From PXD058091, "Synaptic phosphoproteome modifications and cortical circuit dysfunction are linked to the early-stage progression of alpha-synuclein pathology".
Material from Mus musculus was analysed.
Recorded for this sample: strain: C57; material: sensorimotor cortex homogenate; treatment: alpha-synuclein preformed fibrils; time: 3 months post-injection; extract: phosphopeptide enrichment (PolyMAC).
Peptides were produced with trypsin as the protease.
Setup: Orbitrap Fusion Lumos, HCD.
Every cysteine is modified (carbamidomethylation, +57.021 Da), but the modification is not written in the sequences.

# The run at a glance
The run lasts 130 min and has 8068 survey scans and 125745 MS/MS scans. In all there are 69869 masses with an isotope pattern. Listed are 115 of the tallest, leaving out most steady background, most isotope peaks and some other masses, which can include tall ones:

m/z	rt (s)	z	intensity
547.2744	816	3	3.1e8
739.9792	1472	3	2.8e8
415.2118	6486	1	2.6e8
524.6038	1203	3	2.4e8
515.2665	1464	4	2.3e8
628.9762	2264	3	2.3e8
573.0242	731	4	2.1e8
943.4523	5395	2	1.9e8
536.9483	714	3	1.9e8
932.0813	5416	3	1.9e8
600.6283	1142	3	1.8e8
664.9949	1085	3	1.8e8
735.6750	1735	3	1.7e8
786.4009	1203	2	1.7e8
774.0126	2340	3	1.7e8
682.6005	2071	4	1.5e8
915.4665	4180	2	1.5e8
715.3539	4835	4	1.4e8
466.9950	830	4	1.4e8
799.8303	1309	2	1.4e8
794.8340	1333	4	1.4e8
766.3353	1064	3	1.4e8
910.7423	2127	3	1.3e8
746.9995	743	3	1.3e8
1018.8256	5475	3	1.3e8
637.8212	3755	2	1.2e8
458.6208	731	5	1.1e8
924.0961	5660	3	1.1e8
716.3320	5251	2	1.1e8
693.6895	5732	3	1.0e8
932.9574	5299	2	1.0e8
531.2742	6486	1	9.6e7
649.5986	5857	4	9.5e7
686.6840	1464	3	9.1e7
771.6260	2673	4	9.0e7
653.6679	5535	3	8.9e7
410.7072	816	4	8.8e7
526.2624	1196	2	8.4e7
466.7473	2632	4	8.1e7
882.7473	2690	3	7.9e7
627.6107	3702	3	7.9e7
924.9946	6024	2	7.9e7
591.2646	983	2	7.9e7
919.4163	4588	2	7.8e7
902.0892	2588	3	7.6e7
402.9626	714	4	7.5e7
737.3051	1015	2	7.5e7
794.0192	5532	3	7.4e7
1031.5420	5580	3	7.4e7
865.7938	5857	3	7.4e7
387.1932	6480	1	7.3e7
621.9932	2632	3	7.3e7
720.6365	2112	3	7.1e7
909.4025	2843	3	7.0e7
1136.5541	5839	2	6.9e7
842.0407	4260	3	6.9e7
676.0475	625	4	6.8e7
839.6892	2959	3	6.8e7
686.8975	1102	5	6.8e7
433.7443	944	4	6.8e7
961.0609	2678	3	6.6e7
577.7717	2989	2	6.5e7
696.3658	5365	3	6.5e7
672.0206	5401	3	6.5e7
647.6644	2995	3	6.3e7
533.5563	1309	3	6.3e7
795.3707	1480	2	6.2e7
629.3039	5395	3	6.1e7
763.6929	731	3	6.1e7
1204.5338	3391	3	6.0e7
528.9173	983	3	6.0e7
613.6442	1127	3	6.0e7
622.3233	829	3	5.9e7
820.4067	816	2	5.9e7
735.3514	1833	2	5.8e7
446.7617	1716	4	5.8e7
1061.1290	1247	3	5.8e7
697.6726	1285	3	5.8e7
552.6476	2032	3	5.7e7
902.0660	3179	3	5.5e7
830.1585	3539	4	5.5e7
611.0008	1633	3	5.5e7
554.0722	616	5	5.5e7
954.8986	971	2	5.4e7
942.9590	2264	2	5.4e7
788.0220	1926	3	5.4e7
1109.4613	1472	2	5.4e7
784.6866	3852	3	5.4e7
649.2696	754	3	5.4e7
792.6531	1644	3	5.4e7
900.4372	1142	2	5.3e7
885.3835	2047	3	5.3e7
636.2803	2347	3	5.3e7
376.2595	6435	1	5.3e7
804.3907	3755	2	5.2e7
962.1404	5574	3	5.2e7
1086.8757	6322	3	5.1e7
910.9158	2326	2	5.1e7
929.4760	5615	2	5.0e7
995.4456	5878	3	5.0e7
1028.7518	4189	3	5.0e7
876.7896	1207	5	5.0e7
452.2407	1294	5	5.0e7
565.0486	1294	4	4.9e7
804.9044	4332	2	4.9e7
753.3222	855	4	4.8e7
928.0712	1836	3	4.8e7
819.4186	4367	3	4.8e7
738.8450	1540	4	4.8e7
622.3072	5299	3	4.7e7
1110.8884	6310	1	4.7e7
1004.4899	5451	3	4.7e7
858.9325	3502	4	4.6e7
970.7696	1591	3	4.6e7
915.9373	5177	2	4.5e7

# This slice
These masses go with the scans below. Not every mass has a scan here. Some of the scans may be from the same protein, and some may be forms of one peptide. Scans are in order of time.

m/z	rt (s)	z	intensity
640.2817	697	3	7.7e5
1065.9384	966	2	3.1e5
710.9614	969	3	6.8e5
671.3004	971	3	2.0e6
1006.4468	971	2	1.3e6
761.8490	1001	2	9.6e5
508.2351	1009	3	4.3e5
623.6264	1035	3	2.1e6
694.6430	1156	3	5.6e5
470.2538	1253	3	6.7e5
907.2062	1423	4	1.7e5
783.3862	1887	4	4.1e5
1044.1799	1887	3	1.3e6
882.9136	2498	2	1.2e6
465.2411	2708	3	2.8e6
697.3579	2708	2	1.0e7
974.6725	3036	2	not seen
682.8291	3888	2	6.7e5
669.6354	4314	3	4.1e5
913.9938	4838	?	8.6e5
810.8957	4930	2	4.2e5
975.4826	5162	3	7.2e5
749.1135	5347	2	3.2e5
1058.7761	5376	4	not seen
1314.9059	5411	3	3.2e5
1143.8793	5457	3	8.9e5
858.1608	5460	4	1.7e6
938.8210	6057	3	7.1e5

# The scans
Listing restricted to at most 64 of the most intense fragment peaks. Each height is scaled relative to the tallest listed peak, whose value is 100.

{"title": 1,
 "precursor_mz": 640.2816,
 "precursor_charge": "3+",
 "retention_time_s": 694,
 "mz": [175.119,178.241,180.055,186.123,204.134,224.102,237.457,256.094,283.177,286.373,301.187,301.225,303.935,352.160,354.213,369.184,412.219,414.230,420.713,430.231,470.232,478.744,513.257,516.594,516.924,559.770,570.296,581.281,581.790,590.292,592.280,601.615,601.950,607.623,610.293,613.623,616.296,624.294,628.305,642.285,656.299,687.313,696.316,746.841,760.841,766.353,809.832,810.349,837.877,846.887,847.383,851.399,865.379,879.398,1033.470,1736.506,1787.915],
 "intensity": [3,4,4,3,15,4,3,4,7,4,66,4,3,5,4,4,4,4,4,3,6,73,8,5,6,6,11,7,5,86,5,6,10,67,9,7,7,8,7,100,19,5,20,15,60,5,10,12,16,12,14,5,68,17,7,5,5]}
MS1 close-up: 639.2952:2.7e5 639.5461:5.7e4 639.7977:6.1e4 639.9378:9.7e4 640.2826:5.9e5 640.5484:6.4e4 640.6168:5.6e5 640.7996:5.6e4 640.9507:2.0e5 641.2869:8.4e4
Assignment: GSEPRDPGS(ph)PRGSEEPGK (90%)
From: Arf-GAP with GTPase, ANK repeat and PH domain-containing protein 2 (Agap2, Q3UHD9)
Peak annotations: [(186.123, "y2-H2O"), (204.134, "y2"), (256.094, "b3-H2O"), (283.177, "y3-H2O"), (301.187, "y3"), (352.160, "y7 2+"), (412.219, "y4-H2O"), (430.231, "y4"), (470.232, "y9-NH3 2+"), (478.744, "y9 2+"), (513.257, "y10-H3PO4 2+"), (559.770, "b11-H3PO4 2+"), (590.292, "y12-H3PO4 2+"), (607.623, "prec-H3PO4 3+"), (628.305, "y6-H2O"), (642.285, "b6"), (656.299, "internal-PRGSEE"), (696.316, "b14-H3PO4 2+"), (760.841, "b15-H3PO4 2+"), (809.832, "b15 2+"), (837.877, "b17-H3PO4 2+"), (865.379, "b9-H3PO4")]

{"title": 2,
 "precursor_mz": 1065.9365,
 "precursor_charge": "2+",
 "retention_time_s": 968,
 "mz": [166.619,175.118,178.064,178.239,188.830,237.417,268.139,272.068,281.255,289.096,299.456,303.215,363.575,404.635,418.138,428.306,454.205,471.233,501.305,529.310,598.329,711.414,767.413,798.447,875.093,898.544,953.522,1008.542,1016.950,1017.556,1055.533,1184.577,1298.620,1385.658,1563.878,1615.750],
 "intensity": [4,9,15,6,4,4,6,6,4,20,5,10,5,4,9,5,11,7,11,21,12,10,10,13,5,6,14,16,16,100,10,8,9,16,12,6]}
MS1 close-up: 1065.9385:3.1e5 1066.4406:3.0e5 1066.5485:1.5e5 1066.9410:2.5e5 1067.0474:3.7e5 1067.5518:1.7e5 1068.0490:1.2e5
Assignment: CQETESNEEQSIS(ph)PEKR (99%)
From: A-kinase anchor protein 12 (Akap12, Q9WTQ5)
Peak annotations: [(175.118, "y1"), (272.068, "b2-NH3"), (289.096, "b2"), (303.215, "y2"), (418.138, "b3"), (529.310, "y4"), (598.329, "y5-H3PO4"), (711.414, "y6-H3PO4"), (798.447, "y7-H3PO4"), (1016.950, "prec-H3PO4 2+"), (1055.533, "y9-H3PO4"), (1184.577, "y10-H3PO4"), (1298.620, "y11-H3PO4"), (1385.658, "y12-H3PO4"), (1615.750, "y14-H3PO4")]

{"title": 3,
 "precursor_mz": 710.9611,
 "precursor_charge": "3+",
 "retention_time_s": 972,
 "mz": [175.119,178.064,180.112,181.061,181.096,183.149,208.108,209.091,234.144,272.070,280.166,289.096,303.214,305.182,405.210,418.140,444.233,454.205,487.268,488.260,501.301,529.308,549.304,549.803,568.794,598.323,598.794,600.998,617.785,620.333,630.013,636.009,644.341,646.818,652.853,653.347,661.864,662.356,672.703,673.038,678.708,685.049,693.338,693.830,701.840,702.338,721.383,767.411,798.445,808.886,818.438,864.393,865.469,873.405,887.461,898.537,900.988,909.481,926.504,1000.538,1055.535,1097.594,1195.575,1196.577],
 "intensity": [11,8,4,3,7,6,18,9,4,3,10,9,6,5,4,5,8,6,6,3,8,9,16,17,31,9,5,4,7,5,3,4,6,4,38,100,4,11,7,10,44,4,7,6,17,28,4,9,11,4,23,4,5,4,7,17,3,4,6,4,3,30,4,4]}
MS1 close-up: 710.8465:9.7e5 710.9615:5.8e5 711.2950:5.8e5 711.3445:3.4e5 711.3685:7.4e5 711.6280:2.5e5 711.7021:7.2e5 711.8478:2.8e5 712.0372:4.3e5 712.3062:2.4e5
Same neutral mass as scan 2, at another charge and at about the same time. The peaks in common include that scan's b2, b3, y1, y2 and y4.
Assignment: CQETESNEEQSIS(ph)PEKR (85%)
From: A-kinase anchor protein 12 (Akap12, Q9WTQ5)
Peak annotations: [(175.119, "y1"), (272.070, "b2-NH3"), (289.096, "b2"), (303.214, "y2"), (418.140, "b3"), (529.308, "y4"), (693.338, "y12-H3PO4 2+"), (798.445, "y7-H3PO4"), (926.504, "y8-H3PO4")]

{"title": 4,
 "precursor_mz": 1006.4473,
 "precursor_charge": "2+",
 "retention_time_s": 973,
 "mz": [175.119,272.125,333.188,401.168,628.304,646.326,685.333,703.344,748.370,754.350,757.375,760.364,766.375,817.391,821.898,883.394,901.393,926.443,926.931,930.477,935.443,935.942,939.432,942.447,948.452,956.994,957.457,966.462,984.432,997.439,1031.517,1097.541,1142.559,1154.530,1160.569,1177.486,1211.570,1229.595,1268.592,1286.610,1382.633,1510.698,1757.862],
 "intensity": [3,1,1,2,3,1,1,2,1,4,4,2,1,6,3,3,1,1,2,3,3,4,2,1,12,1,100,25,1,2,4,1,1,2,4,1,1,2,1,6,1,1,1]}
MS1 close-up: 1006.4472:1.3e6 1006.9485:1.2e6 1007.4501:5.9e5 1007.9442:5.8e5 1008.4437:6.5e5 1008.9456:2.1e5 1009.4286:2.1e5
Assignment: AAEEARGS(ph)ETLGGGGGGAAGTR (99%)
From: Sodium- and chloride-dependent GABA transporter 3 (Slc6a11, P31650)
Peak annotations: [(175.119, "y1"), (272.125, "b3"), (333.188, "y3"), (401.168, "b4"), (628.304, "b6"), (646.326, "y8"), (685.333, "b7"), (703.344, "y9"), (754.350, "b8-H3PO4"), (757.375, "y18-H3PO4 2+"), (760.364, "y10"), (817.391, "y11"), (821.898, "y19-H3PO4 2+"), (883.394, "b9-H3PO4"), (930.477, "y12"), (957.457, "prec-H3PO4 2+"), (984.432, "b10-H3PO4"), (997.439, "prec-H2O 2+"), (1031.517, "y13"), (1097.541, "b11-H3PO4"), (1142.559, "y14-H2O"), (1154.530, "b12-H3PO4"), (1160.569, "y14"), (1177.486, "b11-H2O"), (1211.570, "b13-H3PO4"), (1229.595, "y15-H3PO4"), (1268.592, "b14-H3PO4"), (1286.610, "y16-H3PO4"), (1382.633, "b16-H3PO4"), (1510.698, "b18-H3PO4")]

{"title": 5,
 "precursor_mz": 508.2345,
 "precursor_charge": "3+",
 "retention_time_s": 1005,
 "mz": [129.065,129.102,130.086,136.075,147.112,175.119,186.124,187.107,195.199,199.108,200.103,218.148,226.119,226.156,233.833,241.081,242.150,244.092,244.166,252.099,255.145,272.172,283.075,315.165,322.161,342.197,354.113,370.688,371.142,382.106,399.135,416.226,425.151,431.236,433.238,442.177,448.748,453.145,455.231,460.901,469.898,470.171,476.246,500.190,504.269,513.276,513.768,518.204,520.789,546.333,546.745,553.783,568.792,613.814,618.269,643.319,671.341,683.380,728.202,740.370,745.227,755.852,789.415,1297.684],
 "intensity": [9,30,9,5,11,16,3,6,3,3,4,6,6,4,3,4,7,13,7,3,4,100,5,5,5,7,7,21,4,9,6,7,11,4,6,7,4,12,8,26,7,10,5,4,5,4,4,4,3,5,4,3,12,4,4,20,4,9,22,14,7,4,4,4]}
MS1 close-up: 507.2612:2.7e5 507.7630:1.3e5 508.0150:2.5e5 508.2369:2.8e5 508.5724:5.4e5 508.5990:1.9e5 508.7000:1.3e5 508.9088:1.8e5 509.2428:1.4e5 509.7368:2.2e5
Assignment: T(ph)STQENVHLSQAK (55%); or TS(ph)TQENVHLSQAK (20%); or TST(ph)QENVHLSQAK (10%)
Same sequence; the site is what is uncertain.
From: Membrane-bound glycerophospholipid O-acyltransferase 2 (Mboat2, Q8R3I2)
Peak annotations (top candidate): [(129.102, "y1-H2O"), (130.086, "y1-NH3"), (147.112, "y1"), (218.148, "y2"), (342.197, "y6 2+"), (433.238, "y4"), (448.748, "y8 2+"), (504.269, "y9-H2O 2+"), (513.276, "y9 2+"), (546.333, "y5"), (568.792, "y10-NH3 2+"), (671.341, "y12 2+"), (683.380, "y6")]

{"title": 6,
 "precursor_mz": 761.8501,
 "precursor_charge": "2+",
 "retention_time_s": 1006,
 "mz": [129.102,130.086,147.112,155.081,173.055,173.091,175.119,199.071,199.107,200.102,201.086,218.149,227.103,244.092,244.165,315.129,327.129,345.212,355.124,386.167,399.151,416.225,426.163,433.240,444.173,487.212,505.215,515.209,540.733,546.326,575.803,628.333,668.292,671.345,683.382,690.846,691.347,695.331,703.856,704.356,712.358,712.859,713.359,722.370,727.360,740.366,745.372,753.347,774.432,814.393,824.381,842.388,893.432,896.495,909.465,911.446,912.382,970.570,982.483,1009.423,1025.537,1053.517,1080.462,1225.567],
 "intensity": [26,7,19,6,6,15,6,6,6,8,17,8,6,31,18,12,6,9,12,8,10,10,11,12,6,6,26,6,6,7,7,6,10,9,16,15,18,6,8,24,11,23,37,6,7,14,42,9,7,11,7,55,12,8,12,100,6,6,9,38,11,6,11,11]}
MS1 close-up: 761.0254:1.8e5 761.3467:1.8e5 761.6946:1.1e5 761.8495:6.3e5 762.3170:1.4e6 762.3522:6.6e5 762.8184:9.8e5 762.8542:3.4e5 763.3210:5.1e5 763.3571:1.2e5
Assignment: T(ph)STQENVHLSQAK (80%); or TS(ph)TQENVHLSQAK (10%)
Same sequence; the site is what is uncertain.
From: Membrane-bound glycerophospholipid O-acyltransferase 2 (Mboat2, Q8R3I2)
Peak annotations (top candidate): [(129.102, "y1-H2O"), (130.086, "y1-NH3"), (147.112, "y1"), (218.149, "y2"), (433.240, "y4"), (546.326, "y5"), (671.345, "y12 2+"), (683.382, "y6"), (712.859, "prec-H3PO4 2+"), (713.359, "prec-H3PO4 2+ iso1"), (896.495, "y8"), (1025.537, "y9")]

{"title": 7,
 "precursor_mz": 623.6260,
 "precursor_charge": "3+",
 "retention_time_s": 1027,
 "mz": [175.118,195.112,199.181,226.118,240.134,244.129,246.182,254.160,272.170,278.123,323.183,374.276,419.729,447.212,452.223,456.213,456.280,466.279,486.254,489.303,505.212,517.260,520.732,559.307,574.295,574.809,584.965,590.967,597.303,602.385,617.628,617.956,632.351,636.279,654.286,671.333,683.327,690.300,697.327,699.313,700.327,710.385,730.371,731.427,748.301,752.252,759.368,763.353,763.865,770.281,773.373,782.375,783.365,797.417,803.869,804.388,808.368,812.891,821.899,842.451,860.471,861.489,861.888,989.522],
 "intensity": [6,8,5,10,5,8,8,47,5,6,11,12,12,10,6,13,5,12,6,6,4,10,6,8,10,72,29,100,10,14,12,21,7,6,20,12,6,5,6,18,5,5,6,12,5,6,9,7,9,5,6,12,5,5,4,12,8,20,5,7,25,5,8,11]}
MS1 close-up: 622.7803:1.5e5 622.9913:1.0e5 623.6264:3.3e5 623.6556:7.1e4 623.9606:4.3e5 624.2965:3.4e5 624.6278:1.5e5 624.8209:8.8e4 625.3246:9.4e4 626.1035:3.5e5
Assignment: RPS(ph)ESDKEEELDKVK (80%); or RPSES(ph)DKEEELDKVK (15%)
Same sequence; the site is what is uncertain.
From: A-kinase anchor protein 12 (Akap12, Q9WTQ5)
Peak annotations (top candidate): [(244.129, "internal-DK"), (246.182, "y2"), (254.160, "b2"), (323.183, "b3-H3PO4"), (374.276, "y3"), (452.223, "b4-H3PO4"), (456.213, "b8-H3PO4 2+"), (456.280, "internal-LDKV"), (486.254, "y8-H2O 2+"), (489.303, "y4"), (505.212, "b8 2+"), (520.732, "b9-H3PO4 2+"), (559.307, "y9 2+"), (590.967, "prec-H3PO4 3+"), (602.385, "y5"), (617.628, "prec-H2O 3+"), (617.956, "prec-NH3 3+"), (654.286, "b6-H3PO4"), (699.313, "b12-H3PO4 2+"), (731.427, "y6"), (748.301, "b12 2+"), (752.252, "b6"), (759.368, "y13-H3PO4 2+"), (763.353, "b13-H3PO4 2+"), (782.375, "b7-H3PO4"), (808.368, "y13 2+"), (812.891, "b14-H3PO4 2+"), (842.451, "y7-H2O"), (860.471, "y7"), (861.888, "b14 2+"), (989.522, "y8")]

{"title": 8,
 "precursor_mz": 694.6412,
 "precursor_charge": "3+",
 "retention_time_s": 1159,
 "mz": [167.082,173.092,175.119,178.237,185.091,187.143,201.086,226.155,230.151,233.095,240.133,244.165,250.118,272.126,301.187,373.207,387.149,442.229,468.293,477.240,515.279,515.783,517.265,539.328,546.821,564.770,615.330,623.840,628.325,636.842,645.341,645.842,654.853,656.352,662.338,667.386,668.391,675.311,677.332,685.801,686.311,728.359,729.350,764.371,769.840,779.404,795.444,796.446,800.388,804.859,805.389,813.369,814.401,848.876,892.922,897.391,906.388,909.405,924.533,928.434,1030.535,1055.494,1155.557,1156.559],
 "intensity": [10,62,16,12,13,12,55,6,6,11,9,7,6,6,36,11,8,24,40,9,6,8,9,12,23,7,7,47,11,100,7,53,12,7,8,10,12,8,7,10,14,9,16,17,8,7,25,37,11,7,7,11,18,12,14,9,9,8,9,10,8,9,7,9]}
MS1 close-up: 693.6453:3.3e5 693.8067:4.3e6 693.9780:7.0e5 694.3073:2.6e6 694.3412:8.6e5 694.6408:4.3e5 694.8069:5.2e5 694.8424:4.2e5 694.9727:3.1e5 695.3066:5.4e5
Assignment: AEADASGNLTKES(ph)PDTNGPK (85%)
From: A-kinase anchor protein 12 (Akap12, Q9WTQ5)
Peak annotations: [(173.092, "a2"), (201.086, "b2"), (226.155, "y2-H2O"), (244.165, "y2"), (272.126, "b3"), (301.187, "y3"), (387.149, "b4"), (675.311, "y12-NH3 2+"), (728.359, "y7"), (897.391, "y17-NH3 2+"), (1155.557, "y11-H3PO4"), (1156.559, "y11-H3PO4 iso1")]

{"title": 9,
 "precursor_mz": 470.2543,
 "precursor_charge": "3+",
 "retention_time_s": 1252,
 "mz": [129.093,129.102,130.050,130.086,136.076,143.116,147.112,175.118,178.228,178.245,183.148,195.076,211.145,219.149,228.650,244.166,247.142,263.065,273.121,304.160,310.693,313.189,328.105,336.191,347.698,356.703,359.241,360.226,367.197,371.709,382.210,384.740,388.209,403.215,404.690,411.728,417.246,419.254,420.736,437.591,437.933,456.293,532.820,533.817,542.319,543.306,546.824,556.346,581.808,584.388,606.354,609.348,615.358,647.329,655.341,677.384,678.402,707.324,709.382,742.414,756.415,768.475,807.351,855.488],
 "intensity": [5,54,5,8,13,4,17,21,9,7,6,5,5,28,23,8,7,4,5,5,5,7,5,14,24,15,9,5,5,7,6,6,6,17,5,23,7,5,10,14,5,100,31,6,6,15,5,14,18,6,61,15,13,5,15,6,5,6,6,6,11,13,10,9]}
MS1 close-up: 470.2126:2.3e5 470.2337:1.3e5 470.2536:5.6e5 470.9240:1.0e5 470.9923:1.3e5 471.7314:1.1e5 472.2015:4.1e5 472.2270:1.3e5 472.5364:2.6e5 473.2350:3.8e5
Assignment: VFARS(ph)PSKPLAR (99%)
From: Tyrosine-protein phosphatase non-receptor type 4 (Ptpn4, Q9WU22)
Peak annotations: [(175.118, "y1"), (183.148, "internal-PL-CO"), (211.145, "internal-PL"), (219.149, "a2"), (228.650, "y4 2+"), (247.142, "b2"), (313.189, "internal-PSK"), (359.241, "y3"), (384.740, "y7 2+"), (388.209, "y10 3+"), (419.254, "y8-H3PO4 2+"), (437.591, "prec-H3PO4 3+"), (456.293, "y4"), (532.820, "y10-H3PO4 2+"), (543.306, "b5-H3PO4"), (581.808, "y10 2+"), (584.388, "y5"), (606.354, "y11-H3PO4 2+"), (655.341, "y11 2+"), (768.475, "y7"), (807.351, "b7-H2O"), (855.488, "b8-H3PO4")]

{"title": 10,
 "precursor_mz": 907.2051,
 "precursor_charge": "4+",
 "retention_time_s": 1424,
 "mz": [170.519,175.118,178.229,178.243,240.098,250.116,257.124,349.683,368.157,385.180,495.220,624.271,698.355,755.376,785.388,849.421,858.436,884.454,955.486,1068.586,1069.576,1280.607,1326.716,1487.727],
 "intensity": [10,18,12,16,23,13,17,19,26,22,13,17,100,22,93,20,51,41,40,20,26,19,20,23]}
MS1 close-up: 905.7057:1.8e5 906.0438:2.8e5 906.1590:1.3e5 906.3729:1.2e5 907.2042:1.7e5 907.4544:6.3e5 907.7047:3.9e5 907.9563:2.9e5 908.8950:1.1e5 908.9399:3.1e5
Assignment: NKQQQQQQQQQQQQQQQHSAVLAVSPSQNPR (60%)
From: Histone-lysine N-methyltransferase 2D (Kmt2d, Q6PDK2), if the peptide is right
Peak annotations: [(175.118, "y1"), (257.124, "internal-QQ"), (349.683, "y6 2+"), (385.180, "internal-QQQ"), (698.355, "y6"), (755.376, "b6"), (785.388, "y7"), (884.454, "y8"), (955.486, "y9")]

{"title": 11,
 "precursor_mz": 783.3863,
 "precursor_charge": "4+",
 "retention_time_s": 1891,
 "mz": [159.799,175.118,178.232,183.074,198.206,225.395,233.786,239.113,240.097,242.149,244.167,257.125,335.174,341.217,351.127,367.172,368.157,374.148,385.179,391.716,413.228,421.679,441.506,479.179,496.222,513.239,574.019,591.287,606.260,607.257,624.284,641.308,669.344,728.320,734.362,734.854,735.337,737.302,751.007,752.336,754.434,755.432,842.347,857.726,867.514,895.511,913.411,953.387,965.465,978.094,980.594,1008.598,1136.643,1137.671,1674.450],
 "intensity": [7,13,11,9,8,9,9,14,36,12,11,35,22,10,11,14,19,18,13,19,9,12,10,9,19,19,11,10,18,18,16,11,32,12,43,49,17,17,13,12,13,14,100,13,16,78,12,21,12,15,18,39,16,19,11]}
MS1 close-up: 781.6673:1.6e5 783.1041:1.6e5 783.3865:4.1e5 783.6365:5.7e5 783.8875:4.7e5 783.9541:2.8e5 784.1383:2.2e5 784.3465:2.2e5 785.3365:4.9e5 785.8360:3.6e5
Assignment: RQQQQLLIQQQQQQQQQQPQQNHMS via the M+1 peak (90%)
From: Protein lin-7 homolog A (Lin7a, Q8JZS0)
Peak annotations: [(335.174, "b5 2+"), (374.148, "y3"), (391.716, "b6 2+"), (413.228, "b3"), (513.239, "internal-QQQQ"), (669.344, "b5"), (867.514, "a7"), (895.511, "b7"), (980.594, "a8"), (1008.598, "b8"), (1136.643, "b9")]

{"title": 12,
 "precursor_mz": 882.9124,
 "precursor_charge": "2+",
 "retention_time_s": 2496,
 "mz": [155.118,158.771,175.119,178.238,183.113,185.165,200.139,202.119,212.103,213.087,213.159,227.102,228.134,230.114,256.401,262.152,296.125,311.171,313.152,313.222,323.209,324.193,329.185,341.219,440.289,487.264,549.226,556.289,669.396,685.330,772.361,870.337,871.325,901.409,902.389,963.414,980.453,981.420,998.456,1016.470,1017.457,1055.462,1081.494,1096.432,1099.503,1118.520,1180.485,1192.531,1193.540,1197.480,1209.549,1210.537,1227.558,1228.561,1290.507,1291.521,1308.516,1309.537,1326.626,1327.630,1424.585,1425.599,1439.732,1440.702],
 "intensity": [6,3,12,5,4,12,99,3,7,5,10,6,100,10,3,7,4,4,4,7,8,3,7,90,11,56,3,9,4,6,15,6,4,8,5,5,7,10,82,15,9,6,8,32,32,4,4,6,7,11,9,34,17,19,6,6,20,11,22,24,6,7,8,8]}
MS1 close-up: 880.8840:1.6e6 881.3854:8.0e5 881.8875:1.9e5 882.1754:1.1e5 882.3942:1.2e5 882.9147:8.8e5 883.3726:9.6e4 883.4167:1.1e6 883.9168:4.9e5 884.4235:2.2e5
Assignment: NILVQTPESES(ph)PQSR (95%); or NILVQTPES(ph)ESPQSR (5%)
Same sequence; the site is what is uncertain.
From: E3 ubiquitin-protein ligase TRIM9 (Trim9, Q8C7M3)
Peak annotations (top candidate): [(175.119, "y1"), (185.165, "internal-LV-CO"), (200.139, "a2"), (202.119, "internal-QT-CO"), (212.103, "internal-QT-H2O"), (213.159, "internal-LV"), (227.102, "internal-PE"), (228.134, "b2"), (230.114, "internal-QT"), (262.152, "y2"), (311.171, "internal-VQT-H2O"), (313.152, "internal-PQS"), (313.222, "a3"), (323.209, "b3-H2O"), (324.193, "b3-NH3"), (329.185, "internal-VQT"), (341.219, "b3"), (440.289, "b4"), (487.264, "y4"), (556.289, "y5-H3PO4"), (669.396, "b6"), (685.330, "y6-H3PO4"), (772.361, "y7-H3PO4"), (870.337, "y7"), (901.409, "y8-H3PO4"), (998.456, "y9-H3PO4"), (1096.432, "y9"), (1099.503, "y10-H3PO4"), (1197.480, "y10"), (1227.558, "y11-H3PO4"), (1228.561, "y11-H3PO4 iso1"), (1308.516, "y11-NH3"), (1326.626, "y12-H3PO4"), (1327.630, "y12-H3PO4 iso1")]

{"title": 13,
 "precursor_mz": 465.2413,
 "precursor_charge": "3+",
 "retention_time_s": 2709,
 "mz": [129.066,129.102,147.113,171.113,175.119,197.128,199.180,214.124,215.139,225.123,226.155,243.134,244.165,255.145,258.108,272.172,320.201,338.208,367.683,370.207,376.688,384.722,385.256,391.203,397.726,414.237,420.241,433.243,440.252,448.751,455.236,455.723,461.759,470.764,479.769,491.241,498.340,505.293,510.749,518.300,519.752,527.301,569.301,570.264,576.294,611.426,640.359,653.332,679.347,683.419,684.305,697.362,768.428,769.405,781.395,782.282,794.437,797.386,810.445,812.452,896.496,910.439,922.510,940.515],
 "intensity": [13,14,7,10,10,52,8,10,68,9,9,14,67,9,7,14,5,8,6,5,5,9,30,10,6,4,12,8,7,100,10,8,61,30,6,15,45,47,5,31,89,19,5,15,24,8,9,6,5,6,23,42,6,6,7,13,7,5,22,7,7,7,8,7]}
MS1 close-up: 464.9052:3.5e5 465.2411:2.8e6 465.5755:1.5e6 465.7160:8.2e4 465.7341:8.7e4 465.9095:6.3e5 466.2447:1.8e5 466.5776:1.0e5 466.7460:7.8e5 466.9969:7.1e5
Assignment: ELLGAELRTS(ph)PK (90%); or ELLGAELRT(ph)SPK (10%)
Same sequence; the site is what is uncertain.
From: Arf-GAP with GTPase, ANK repeat and PH domain-containing protein 2 (Agap2, Q3UHD9)
Peak annotations (top candidate): [(129.102, "y1-H2O"), (147.113, "y1"), (215.139, "a2"), (225.123, "b2-H2O"), (226.155, "y2-H2O"), (243.134, "b2"), (244.165, "y2"), (258.108, "internal-GAE"), (338.208, "b3-H2O"), (391.203, "y6 2+"), (414.237, "y4-H3PO4"), (433.243, "b8-NH3 2+"), (455.723, "y7 2+"), (470.764, "y9-H3PO4 2+"), (491.241, "y8 2+"), (510.749, "y9-H2O 2+"), (519.752, "y9 2+"), (527.301, "y10-H3PO4 2+"), (576.294, "y10 2+"), (683.419, "y6-H3PO4"), (697.362, "prec 2+"), (781.395, "y6"), (910.439, "y7"), (940.515, "y9-H3PO4")]

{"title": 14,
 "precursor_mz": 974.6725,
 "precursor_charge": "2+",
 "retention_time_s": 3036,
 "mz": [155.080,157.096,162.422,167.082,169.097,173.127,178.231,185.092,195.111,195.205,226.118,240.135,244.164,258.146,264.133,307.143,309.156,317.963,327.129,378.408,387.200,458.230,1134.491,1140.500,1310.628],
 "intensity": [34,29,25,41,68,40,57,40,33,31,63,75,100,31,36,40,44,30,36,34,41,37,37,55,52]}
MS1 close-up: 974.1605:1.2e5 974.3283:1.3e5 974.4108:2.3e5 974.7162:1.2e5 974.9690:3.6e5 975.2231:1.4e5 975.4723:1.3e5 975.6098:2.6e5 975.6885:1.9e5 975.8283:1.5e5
Assignment: no confident match

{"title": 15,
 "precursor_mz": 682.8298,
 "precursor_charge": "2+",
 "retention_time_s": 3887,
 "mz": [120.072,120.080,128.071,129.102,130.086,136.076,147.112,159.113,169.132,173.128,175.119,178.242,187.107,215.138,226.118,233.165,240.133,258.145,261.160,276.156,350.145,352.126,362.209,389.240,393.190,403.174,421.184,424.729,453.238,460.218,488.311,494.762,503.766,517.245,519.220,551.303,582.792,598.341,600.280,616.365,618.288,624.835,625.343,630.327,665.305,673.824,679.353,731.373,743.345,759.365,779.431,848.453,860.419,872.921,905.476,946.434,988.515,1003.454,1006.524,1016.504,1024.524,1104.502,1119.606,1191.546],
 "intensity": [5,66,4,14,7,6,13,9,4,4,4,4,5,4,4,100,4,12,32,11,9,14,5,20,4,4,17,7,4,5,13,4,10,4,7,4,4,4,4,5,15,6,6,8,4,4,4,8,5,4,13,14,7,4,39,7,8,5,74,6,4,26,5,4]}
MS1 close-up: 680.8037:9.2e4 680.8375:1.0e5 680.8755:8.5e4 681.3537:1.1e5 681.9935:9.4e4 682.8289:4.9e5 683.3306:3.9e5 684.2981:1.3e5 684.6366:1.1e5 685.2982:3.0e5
Assignment: FLTGS(ph)YQVLEK (99%)
From: Arf-GAP with GTPase, ANK repeat and PH domain-containing protein 2 (Agap2, Q3UHD9)
Peak annotations: [(120.080, "imm. F"), (129.102, "y1-H2O"), (130.086, "y1-NH3"), (136.076, "imm. Y"), (147.112, "y1"), (215.138, "internal-LT"), (233.165, "a2"), (258.145, "y2-H2O"), (261.160, "b2"), (276.156, "y2"), (362.209, "b3"), (389.240, "y3"), (424.729, "y7-H3PO4 2+"), (453.238, "y8-H3PO4 2+"), (488.311, "y4"), (503.766, "y9-H3PO4 2+"), (616.365, "y5"), (673.824, "prec-H2O 2+"), (779.431, "y6"), (848.453, "y7-H3PO4"), (905.476, "y8-H3PO4"), (946.434, "y7"), (1003.454, "y8"), (1006.524, "y9-H3PO4"), (1104.502, "y9"), (1119.606, "y10-H3PO4")]

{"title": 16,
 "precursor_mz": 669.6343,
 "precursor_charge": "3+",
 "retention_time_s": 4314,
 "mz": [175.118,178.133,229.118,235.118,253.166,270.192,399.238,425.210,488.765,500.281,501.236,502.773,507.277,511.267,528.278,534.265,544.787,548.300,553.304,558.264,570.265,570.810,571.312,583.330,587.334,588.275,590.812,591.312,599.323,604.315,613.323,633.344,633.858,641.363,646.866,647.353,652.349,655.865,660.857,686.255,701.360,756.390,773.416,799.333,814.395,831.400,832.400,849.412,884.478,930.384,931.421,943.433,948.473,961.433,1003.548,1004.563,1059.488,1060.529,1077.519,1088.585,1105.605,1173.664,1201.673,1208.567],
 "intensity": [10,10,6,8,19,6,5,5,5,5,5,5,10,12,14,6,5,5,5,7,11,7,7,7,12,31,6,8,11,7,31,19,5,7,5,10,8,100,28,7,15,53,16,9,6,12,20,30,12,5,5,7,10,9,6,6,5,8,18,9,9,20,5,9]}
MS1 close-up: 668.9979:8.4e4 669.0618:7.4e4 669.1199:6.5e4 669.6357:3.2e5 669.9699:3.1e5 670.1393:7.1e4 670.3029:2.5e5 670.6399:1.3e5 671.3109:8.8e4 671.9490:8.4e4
Assignment: HPEGIVSEVEMLSS(ph)QER (90%); or HPEGIVSEVEMLS(ph)SQER (10%)
Same sequence; the site is what is uncertain.
From: A-kinase anchor protein 12 (Akap12, Q9WTQ5)
Peak annotations (top candidate): [(175.118, "y1"), (235.118, "b2"), (425.210, "b8 2+"), (501.236, "y4-H3PO4"), (534.265, "b5"), (588.275, "y5-H3PO4"), (633.344, "b6"), (686.255, "y5"), (701.360, "y6-H3PO4"), (799.333, "y6"), (831.400, "b8-H2O"), (832.400, "y7-H3PO4"), (849.412, "b8"), (930.384, "y7"), (948.473, "b9"), (961.433, "y8-H3PO4"), (1060.529, "y9-H3PO4"), (1077.519, "b10"), (1208.567, "b11")]

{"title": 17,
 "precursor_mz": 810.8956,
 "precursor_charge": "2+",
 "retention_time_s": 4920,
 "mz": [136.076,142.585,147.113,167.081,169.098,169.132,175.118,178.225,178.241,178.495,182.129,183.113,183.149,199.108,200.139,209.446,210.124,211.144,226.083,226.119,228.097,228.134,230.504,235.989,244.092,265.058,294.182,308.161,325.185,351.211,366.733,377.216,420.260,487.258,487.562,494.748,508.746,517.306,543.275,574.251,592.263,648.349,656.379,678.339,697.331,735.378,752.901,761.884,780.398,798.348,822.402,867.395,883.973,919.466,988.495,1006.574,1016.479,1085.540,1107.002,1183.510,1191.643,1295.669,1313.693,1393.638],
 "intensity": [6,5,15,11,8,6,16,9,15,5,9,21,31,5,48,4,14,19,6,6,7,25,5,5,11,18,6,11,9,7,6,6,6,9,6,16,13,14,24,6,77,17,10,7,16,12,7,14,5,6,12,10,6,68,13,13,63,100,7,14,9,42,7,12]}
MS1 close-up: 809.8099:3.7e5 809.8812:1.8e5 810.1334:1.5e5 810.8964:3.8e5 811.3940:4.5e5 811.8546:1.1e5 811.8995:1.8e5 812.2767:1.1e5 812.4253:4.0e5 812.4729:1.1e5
Assignment: QVPLPS(ph)PSSMSAALR (99%)
From: Double C2-like domain-containing protein alpha (Doc2a, Q7TNF0)
Peak annotations: [(175.118, "y1"), (183.149, "internal-PL-CO"), (200.139, "a2"), (210.124, "b2-H2O"), (211.144, "internal-PL"), (228.134, "b2"), (265.058, "internal-PS(ph)"), (308.161, "b3-NH3"), (325.185, "b3"), (420.260, "b4-H2O"), (494.748, "y10-H3PO4 2+"), (517.306, "y5"), (543.275, "y11-H3PO4 2+"), (592.263, "y11 2+"), (648.349, "y6"), (697.331, "y13 2+"), (735.378, "y7"), (822.402, "y8"), (919.466, "y9"), (988.495, "y10-H3PO4"), (1085.540, "y11-H3PO4"), (1183.510, "y11"), (1295.669, "y13-H3PO4"), (1393.638, "y13")]

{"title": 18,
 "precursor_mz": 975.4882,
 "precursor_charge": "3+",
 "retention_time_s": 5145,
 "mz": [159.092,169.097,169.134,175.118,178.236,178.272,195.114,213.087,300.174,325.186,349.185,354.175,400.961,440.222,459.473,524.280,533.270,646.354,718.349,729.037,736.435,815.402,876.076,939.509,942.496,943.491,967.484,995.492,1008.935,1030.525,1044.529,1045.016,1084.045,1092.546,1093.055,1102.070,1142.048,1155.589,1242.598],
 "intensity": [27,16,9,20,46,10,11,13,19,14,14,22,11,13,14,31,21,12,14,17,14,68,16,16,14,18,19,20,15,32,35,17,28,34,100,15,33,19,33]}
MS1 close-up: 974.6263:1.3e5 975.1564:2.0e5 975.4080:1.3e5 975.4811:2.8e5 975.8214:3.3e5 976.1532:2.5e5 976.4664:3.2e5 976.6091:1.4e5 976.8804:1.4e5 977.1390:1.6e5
Assignment: LSLWAAPPGPPLSGGLS(ph)PDSKPGGAPSSSR via the M+1 peak (75%); or LSLWAAPPGPPLS(ph)GGLSPDSKPGGAPSSSR via the M+1 peak (10%)
Same sequence; the site is what is uncertain.
From: Arf-GAP with GTPase, ANK repeat and PH domain-containing protein 2 (Agap2, Q3UHD9)
Peak annotations (top candidate): [(159.092, "imm. W"), (175.118, "y1"), (349.185, "y3"), (533.270, "y5"), (718.349, "y8"), (815.402, "y9"), (942.496, "prec-H3PO4 3+"), (943.491, "y10"), (995.492, "y22-H3PO4 2+"), (1030.525, "y11"), (1092.546, "y24-H3PO4 2+"), (1093.055, "y24-H3PO4 2+ iso1"), (1242.598, "y13")]

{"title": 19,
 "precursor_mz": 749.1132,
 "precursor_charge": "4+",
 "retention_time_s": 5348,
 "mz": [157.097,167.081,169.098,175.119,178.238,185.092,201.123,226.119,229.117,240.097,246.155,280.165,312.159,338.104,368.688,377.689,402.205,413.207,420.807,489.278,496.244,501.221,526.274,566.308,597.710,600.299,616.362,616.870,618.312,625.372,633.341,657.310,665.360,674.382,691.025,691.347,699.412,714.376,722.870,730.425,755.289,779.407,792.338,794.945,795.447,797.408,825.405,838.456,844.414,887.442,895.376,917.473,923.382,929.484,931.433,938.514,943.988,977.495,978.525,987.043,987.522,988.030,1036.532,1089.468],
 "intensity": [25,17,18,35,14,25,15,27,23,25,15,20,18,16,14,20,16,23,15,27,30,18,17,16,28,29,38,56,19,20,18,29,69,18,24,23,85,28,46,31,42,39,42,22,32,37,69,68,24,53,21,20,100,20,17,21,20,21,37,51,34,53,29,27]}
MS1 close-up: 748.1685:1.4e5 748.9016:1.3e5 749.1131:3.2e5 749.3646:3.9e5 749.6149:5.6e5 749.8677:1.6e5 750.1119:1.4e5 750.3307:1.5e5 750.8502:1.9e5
Assignment: MSRGS(ph)VGPAPSLSELDLRPPS(ph)PINLSR (60%); or MS(ph)RGSVGPAPSLSELDLRPPS(ph)PINLSR (35%)
Same sequence; the site is what is uncertain.
From: Proline-rich transmembrane protein 3 (Prrt3, Q6PE13)
Peak annotations (top candidate): [(157.097, "internal-VG"), (167.081, "internal-PS-H2O"), (169.098, "internal-PA"), (175.119, "y1"), (185.092, "internal-PS"), (201.123, "internal-SL"), (226.119, "internal-GPA"), (229.117, "internal-LD"), (377.689, "b8-H3PO4 2+"), (413.207, "b9-H3PO4 2+"), (489.278, "y4"), (501.221, "b5-H3PO4"), (600.299, "b6-H3PO4"), (616.362, "y11-H3PO4 2+"), (657.310, "b7-H3PO4"), (665.360, "y11 2+"), (691.025, "y18 3+"), (699.412, "y6"), (722.870, "y12 2+"), (730.425, "y13-H3PO4 2+"), (755.289, "b7"), (779.407, "y13 2+"), (794.945, "y14-H3PO4 2+"), (795.447, "y14-H3PO4 2+ iso1"), (825.405, "b9-H3PO4"), (838.456, "y15-H3PO4 2+"), (887.442, "y15 2+"), (923.382, "b9"), (938.514, "y17-H3PO4 2+"), (943.988, "y16 2+"), (987.043, "y18-H3PO4 2+"), (1089.468, "b11-H2O")]

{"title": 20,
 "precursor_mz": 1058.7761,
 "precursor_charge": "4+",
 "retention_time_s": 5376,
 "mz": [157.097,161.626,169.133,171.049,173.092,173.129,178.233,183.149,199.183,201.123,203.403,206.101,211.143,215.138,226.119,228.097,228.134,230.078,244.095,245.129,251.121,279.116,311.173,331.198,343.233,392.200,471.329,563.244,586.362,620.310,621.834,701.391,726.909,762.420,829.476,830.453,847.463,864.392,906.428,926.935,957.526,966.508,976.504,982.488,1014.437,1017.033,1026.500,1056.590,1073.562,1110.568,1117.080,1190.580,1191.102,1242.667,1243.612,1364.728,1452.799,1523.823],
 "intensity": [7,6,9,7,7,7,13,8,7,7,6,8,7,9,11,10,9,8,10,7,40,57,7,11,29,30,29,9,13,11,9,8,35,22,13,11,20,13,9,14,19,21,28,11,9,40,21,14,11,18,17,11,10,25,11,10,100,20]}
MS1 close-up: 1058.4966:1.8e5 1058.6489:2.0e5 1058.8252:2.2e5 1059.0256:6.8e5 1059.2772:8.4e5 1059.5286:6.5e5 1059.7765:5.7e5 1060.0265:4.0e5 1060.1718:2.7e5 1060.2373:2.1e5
Assignment: MFILDKVEGDTCSLNEFSITGSTYAPIGEVQKDDKPVK (99%)
From: Sarcoplasmic/endoplasmic reticulum calcium ATPase 2 (Atp2a2, O55143)
Peak annotations: [(173.129, "internal-SL-CO"), (183.149, "internal-PI-CO"), (201.123, "internal-SL"), (211.143, "internal-PI"), (215.138, "internal-IT"), (228.134, "internal-LN"), (251.121, "a2"), (279.116, "b2"), (343.233, "y3"), (392.200, "b3"), (471.329, "y4"), (586.362, "y5"), (620.310, "b5"), (621.834, "y11 2+"), (701.391, "y6"), (726.909, "y13 2+"), (762.420, "y14 2+"), (829.476, "y7"), (830.453, "b7-NH3"), (847.463, "b7"), (926.935, "b16 2+"), (957.526, "y8"), (966.508, "y18 2+"), (976.504, "b8"), (1017.033, "y19 2+"), (1056.590, "y9"), (1073.562, "y20 2+"), (1117.080, "y21 2+"), (1242.667, "y11"), (1452.799, "y13"), (1523.823, "y14")]

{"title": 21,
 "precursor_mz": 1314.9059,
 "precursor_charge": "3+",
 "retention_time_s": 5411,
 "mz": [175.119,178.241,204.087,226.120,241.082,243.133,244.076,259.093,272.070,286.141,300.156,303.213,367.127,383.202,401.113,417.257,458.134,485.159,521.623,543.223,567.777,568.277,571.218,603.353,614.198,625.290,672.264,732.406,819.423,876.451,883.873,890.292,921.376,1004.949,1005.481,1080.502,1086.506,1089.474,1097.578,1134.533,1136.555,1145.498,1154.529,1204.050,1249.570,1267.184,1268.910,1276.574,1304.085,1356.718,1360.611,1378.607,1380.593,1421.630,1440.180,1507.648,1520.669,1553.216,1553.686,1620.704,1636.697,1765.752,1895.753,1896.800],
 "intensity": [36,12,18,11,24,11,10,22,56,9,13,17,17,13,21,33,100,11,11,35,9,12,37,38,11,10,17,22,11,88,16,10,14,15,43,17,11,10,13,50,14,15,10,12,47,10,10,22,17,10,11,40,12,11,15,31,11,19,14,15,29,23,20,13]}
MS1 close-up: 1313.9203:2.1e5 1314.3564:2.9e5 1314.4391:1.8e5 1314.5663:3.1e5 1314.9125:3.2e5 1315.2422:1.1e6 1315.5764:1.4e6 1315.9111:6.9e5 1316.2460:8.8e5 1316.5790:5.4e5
Assignment: (pyro)-QCEGITS(ph)PEGSKSIVEGIIEEEEEDEEGSESVNKR (60%); or (pyro)-QCEGITSPEGS(ph)KSIVEGIIEEEEEDEEGSESVNKR (20%); or (pyro)-QCEGITSPEGSKS(ph)IVEGIIEEEEEDEEGSESVNKR (20%)
Same sequence; the site is what is uncertain.
From: Protein phosphatase methylesterase 1 (Ppme1, Q8BVQ5)
Peak annotations (top candidate): [(175.119, "y1"), (241.082, "internal-EE-H2O"), (243.133, "internal-IE"), (244.076, "a2"), (259.093, "internal-EE"), (272.070, "b2"), (286.141, "internal-VEG"), (300.156, "internal-EGI"), (303.213, "y2"), (401.113, "b3"), (417.257, "y3"), (458.134, "b4"), (543.223, "a5"), (567.777, "y10 2+"), (568.277, "y10 2+ iso1"), (571.218, "b5"), (603.353, "y5"), (625.290, "y11 2+"), (672.264, "b6"), (732.406, "y6"), (819.423, "y7"), (876.451, "y8"), (1005.481, "y9"), (1080.502, "b20-H2O 2+"), (1089.474, "b20 2+"), (1134.533, "y10"), (1145.498, "b21-NH3 2+"), (1249.570, "y11"), (1360.611, "y12-H2O"), (1378.607, "y12"), (1507.648, "y13"), (1636.697, "b15"), (1765.752, "b16")]

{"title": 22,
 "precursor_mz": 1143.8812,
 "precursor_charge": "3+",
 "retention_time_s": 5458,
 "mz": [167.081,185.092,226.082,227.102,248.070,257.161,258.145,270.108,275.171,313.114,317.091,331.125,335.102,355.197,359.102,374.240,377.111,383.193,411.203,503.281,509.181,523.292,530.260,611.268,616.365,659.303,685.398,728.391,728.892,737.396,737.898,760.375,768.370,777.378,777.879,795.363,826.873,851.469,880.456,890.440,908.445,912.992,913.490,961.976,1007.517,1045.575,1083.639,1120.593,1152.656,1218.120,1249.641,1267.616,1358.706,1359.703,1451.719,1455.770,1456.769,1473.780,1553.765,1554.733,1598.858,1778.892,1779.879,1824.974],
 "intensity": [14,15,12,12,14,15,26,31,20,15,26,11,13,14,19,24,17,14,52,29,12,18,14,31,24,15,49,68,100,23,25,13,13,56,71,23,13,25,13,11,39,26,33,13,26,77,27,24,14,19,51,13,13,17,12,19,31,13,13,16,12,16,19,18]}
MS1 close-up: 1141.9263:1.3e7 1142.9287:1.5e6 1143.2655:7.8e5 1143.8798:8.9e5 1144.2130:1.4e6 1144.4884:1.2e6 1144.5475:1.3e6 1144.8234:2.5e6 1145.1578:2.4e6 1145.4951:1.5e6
Assignment: GIKDDEHIVLEPGDLFPPFS(ph)PPPS(ph)PRGEVK (90%)
From: Transmembrane protein 94 (Tmem94, Q7TSH8)
Peak annotations: [(270.108, "internal-PGD"), (383.193, "internal-PGDL"), (509.181, "internal-PPFS(ph)"), (523.292, "y10-H3PO4 2+"), (530.260, "internal-PGDLF"), (685.398, "y6"), (777.378, "y14-H3PO4 2+"), (777.879, "y14-H3PO4 2+ iso1"), (795.363, "b7"), (851.469, "y8-H3PO4"), (880.456, "a8"), (890.440, "b8-H2O"), (908.445, "b8"), (1007.517, "b9"), (1045.575, "y10-H3PO4"), (1120.593, "b10"), (1249.641, "b11"), (1778.892, "b16")]

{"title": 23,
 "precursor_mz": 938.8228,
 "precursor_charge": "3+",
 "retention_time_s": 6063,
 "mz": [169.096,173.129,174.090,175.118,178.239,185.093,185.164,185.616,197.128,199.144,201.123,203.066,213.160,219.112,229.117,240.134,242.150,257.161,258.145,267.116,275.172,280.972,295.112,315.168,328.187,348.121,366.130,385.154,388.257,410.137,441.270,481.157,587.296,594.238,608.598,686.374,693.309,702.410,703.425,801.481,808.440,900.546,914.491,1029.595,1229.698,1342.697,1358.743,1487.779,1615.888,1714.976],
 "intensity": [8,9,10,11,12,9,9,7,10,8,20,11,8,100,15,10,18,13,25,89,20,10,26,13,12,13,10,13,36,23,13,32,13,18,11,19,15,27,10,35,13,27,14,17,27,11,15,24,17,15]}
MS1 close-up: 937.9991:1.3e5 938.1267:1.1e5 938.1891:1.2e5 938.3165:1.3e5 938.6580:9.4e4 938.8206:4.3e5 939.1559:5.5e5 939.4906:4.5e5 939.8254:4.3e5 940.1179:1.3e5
Assignment: YMDSYDIVLVKEESLEVVNSILQK (99%)
From: Cytosolic 5'-nucleotidase 3A (Nt5c3a, Q9D020)
Peak annotations: [(173.129, "internal-SL-CO"), (185.164, "internal-IV-CO"), (199.144, "internal-VV"), (201.123, "internal-SL"), (203.066, "internal-DS"), (213.160, "internal-IV"), (229.117, "internal-DI"), (242.150, "internal-LQ"), (257.161, "y2-H2O"), (258.145, "y2-NH3"), (267.116, "a2"), (275.172, "y2"), (295.112, "b2"), (315.168, "internal-NSI"), (328.187, "internal-DIV"), (348.121, "internal-DSY-H2O"), (366.130, "internal-DSY"), (388.257, "y3"), (410.137, "b3"), (441.270, "internal-DIVL"), (481.157, "internal-DSYD"), (702.410, "y6"), (801.481, "y7"), (808.440, "y14 2+"), (900.546, "y8"), (1029.595, "y9"), (1229.698, "y11"), (1358.743, "y12"), (1487.779, "y13"), (1615.888, "y14"), (1714.976, "y15")]

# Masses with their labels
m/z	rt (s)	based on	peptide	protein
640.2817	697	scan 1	GSEPRDPGS(ph)PRGSEEPGK	Agap2
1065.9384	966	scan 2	CQETESNEEQSIS(ph)PEKR	Akap12
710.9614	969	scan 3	CQETESNEEQSIS(ph)PEKR	Akap12
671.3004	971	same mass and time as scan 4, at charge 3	AAEEARGS(ph)ETLGGGGGGAAGTR	Slc6a11
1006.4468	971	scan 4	AAEEARGS(ph)ETLGGGGGGAAGTR	Slc6a11
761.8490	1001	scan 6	T(ph)STQENVHLSQAK (site uncertain)	Mboat2
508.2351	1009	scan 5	T(ph)STQENVHLSQAK (site uncertain)	Mboat2
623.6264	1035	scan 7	RPS(ph)ESDKEEELDKVK (site uncertain)	Akap12
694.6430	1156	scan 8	AEADASGNLTKES(ph)PDTNGPK	Akap12
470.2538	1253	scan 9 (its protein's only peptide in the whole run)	VFARS(ph)PSKPLAR	Ptpn4 (rests on one peptide)
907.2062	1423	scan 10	NKQQQQQQQQQQQQQQQHSAVLAVSPSQNPR (uncertain)	Kmt2d, if the peptide is right
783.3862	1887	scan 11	RQQQQLLIQQQQQQQQQQPQQNHMS via the M+1 peak	Lin7a
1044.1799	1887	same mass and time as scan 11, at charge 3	RQQQQLLIQQQQQQQQQQPQQNHMS via the M+1 peak	Lin7a
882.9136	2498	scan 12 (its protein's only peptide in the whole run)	NILVQTPESES(ph)PQSR (site uncertain)	Trim9 (rests on one peptide)
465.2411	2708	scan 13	ELLGAELRTS(ph)PK (site uncertain)	Agap2
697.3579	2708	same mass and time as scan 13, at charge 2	ELLGAELRTS(ph)PK (site uncertain)	Agap2
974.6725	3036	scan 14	unassigned	-
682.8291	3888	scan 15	FLTGS(ph)YQVLEK	Agap2
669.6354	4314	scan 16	HPEGIVSEVEMLSS(ph)QER (site uncertain)	Akap12
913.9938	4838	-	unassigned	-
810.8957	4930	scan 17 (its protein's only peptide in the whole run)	QVPLPS(ph)PSSMSAALR	Doc2a (rests on one peptide)
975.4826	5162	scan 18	LSLWAAPPGPPLSGGLS(ph)PDSKPGGAPSSSR via the M+1 peak (site uncertain)	Agap2
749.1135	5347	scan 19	MSRGS(ph)VGPAPSLSELDLRPPS(ph)PINLSR (site uncertain)	Prrt3
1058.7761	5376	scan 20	MFILDKVEGDTCSLNEFSITGSTYAPIGEVQKDDKPVK	Atp2a2
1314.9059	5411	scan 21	(pyro)-QCEGITS(ph)PEGSKSIVEGIIEEEEEDEEGSESVNKR (site uncertain)	Ppme1
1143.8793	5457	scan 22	GIKDDEHIVLEPGDLFPPFS(ph)PPPS(ph)PRGEVK	Tmem94
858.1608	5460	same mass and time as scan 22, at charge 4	GIKDDEHIVLEPGDLFPPFS(ph)PPPS(ph)PRGEVK	Tmem94
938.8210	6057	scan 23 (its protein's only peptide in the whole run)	YMDSYDIVLVKEESLEVVNSILQK	Nt5c3a (rests on one peptide)

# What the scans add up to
- Scans 1, 13, 15 and 18: 4 peptides of Arf-GAP with GTPase, ANK repeat and PH domain-containing protein 2 (Agap2, Q3UHD9). These scans cover residues 46-63, 112-141, 373-384 and 420-430 of its 1186 residues.
- Scans 2, 3, 7, 8 and 16: 4 peptides of A-kinase anchor protein 12 (Akap12, Q9WTQ5). These scans cover residues 476-492, 611-625, 1280-1296 and 1633-1652 of its 1684 residues.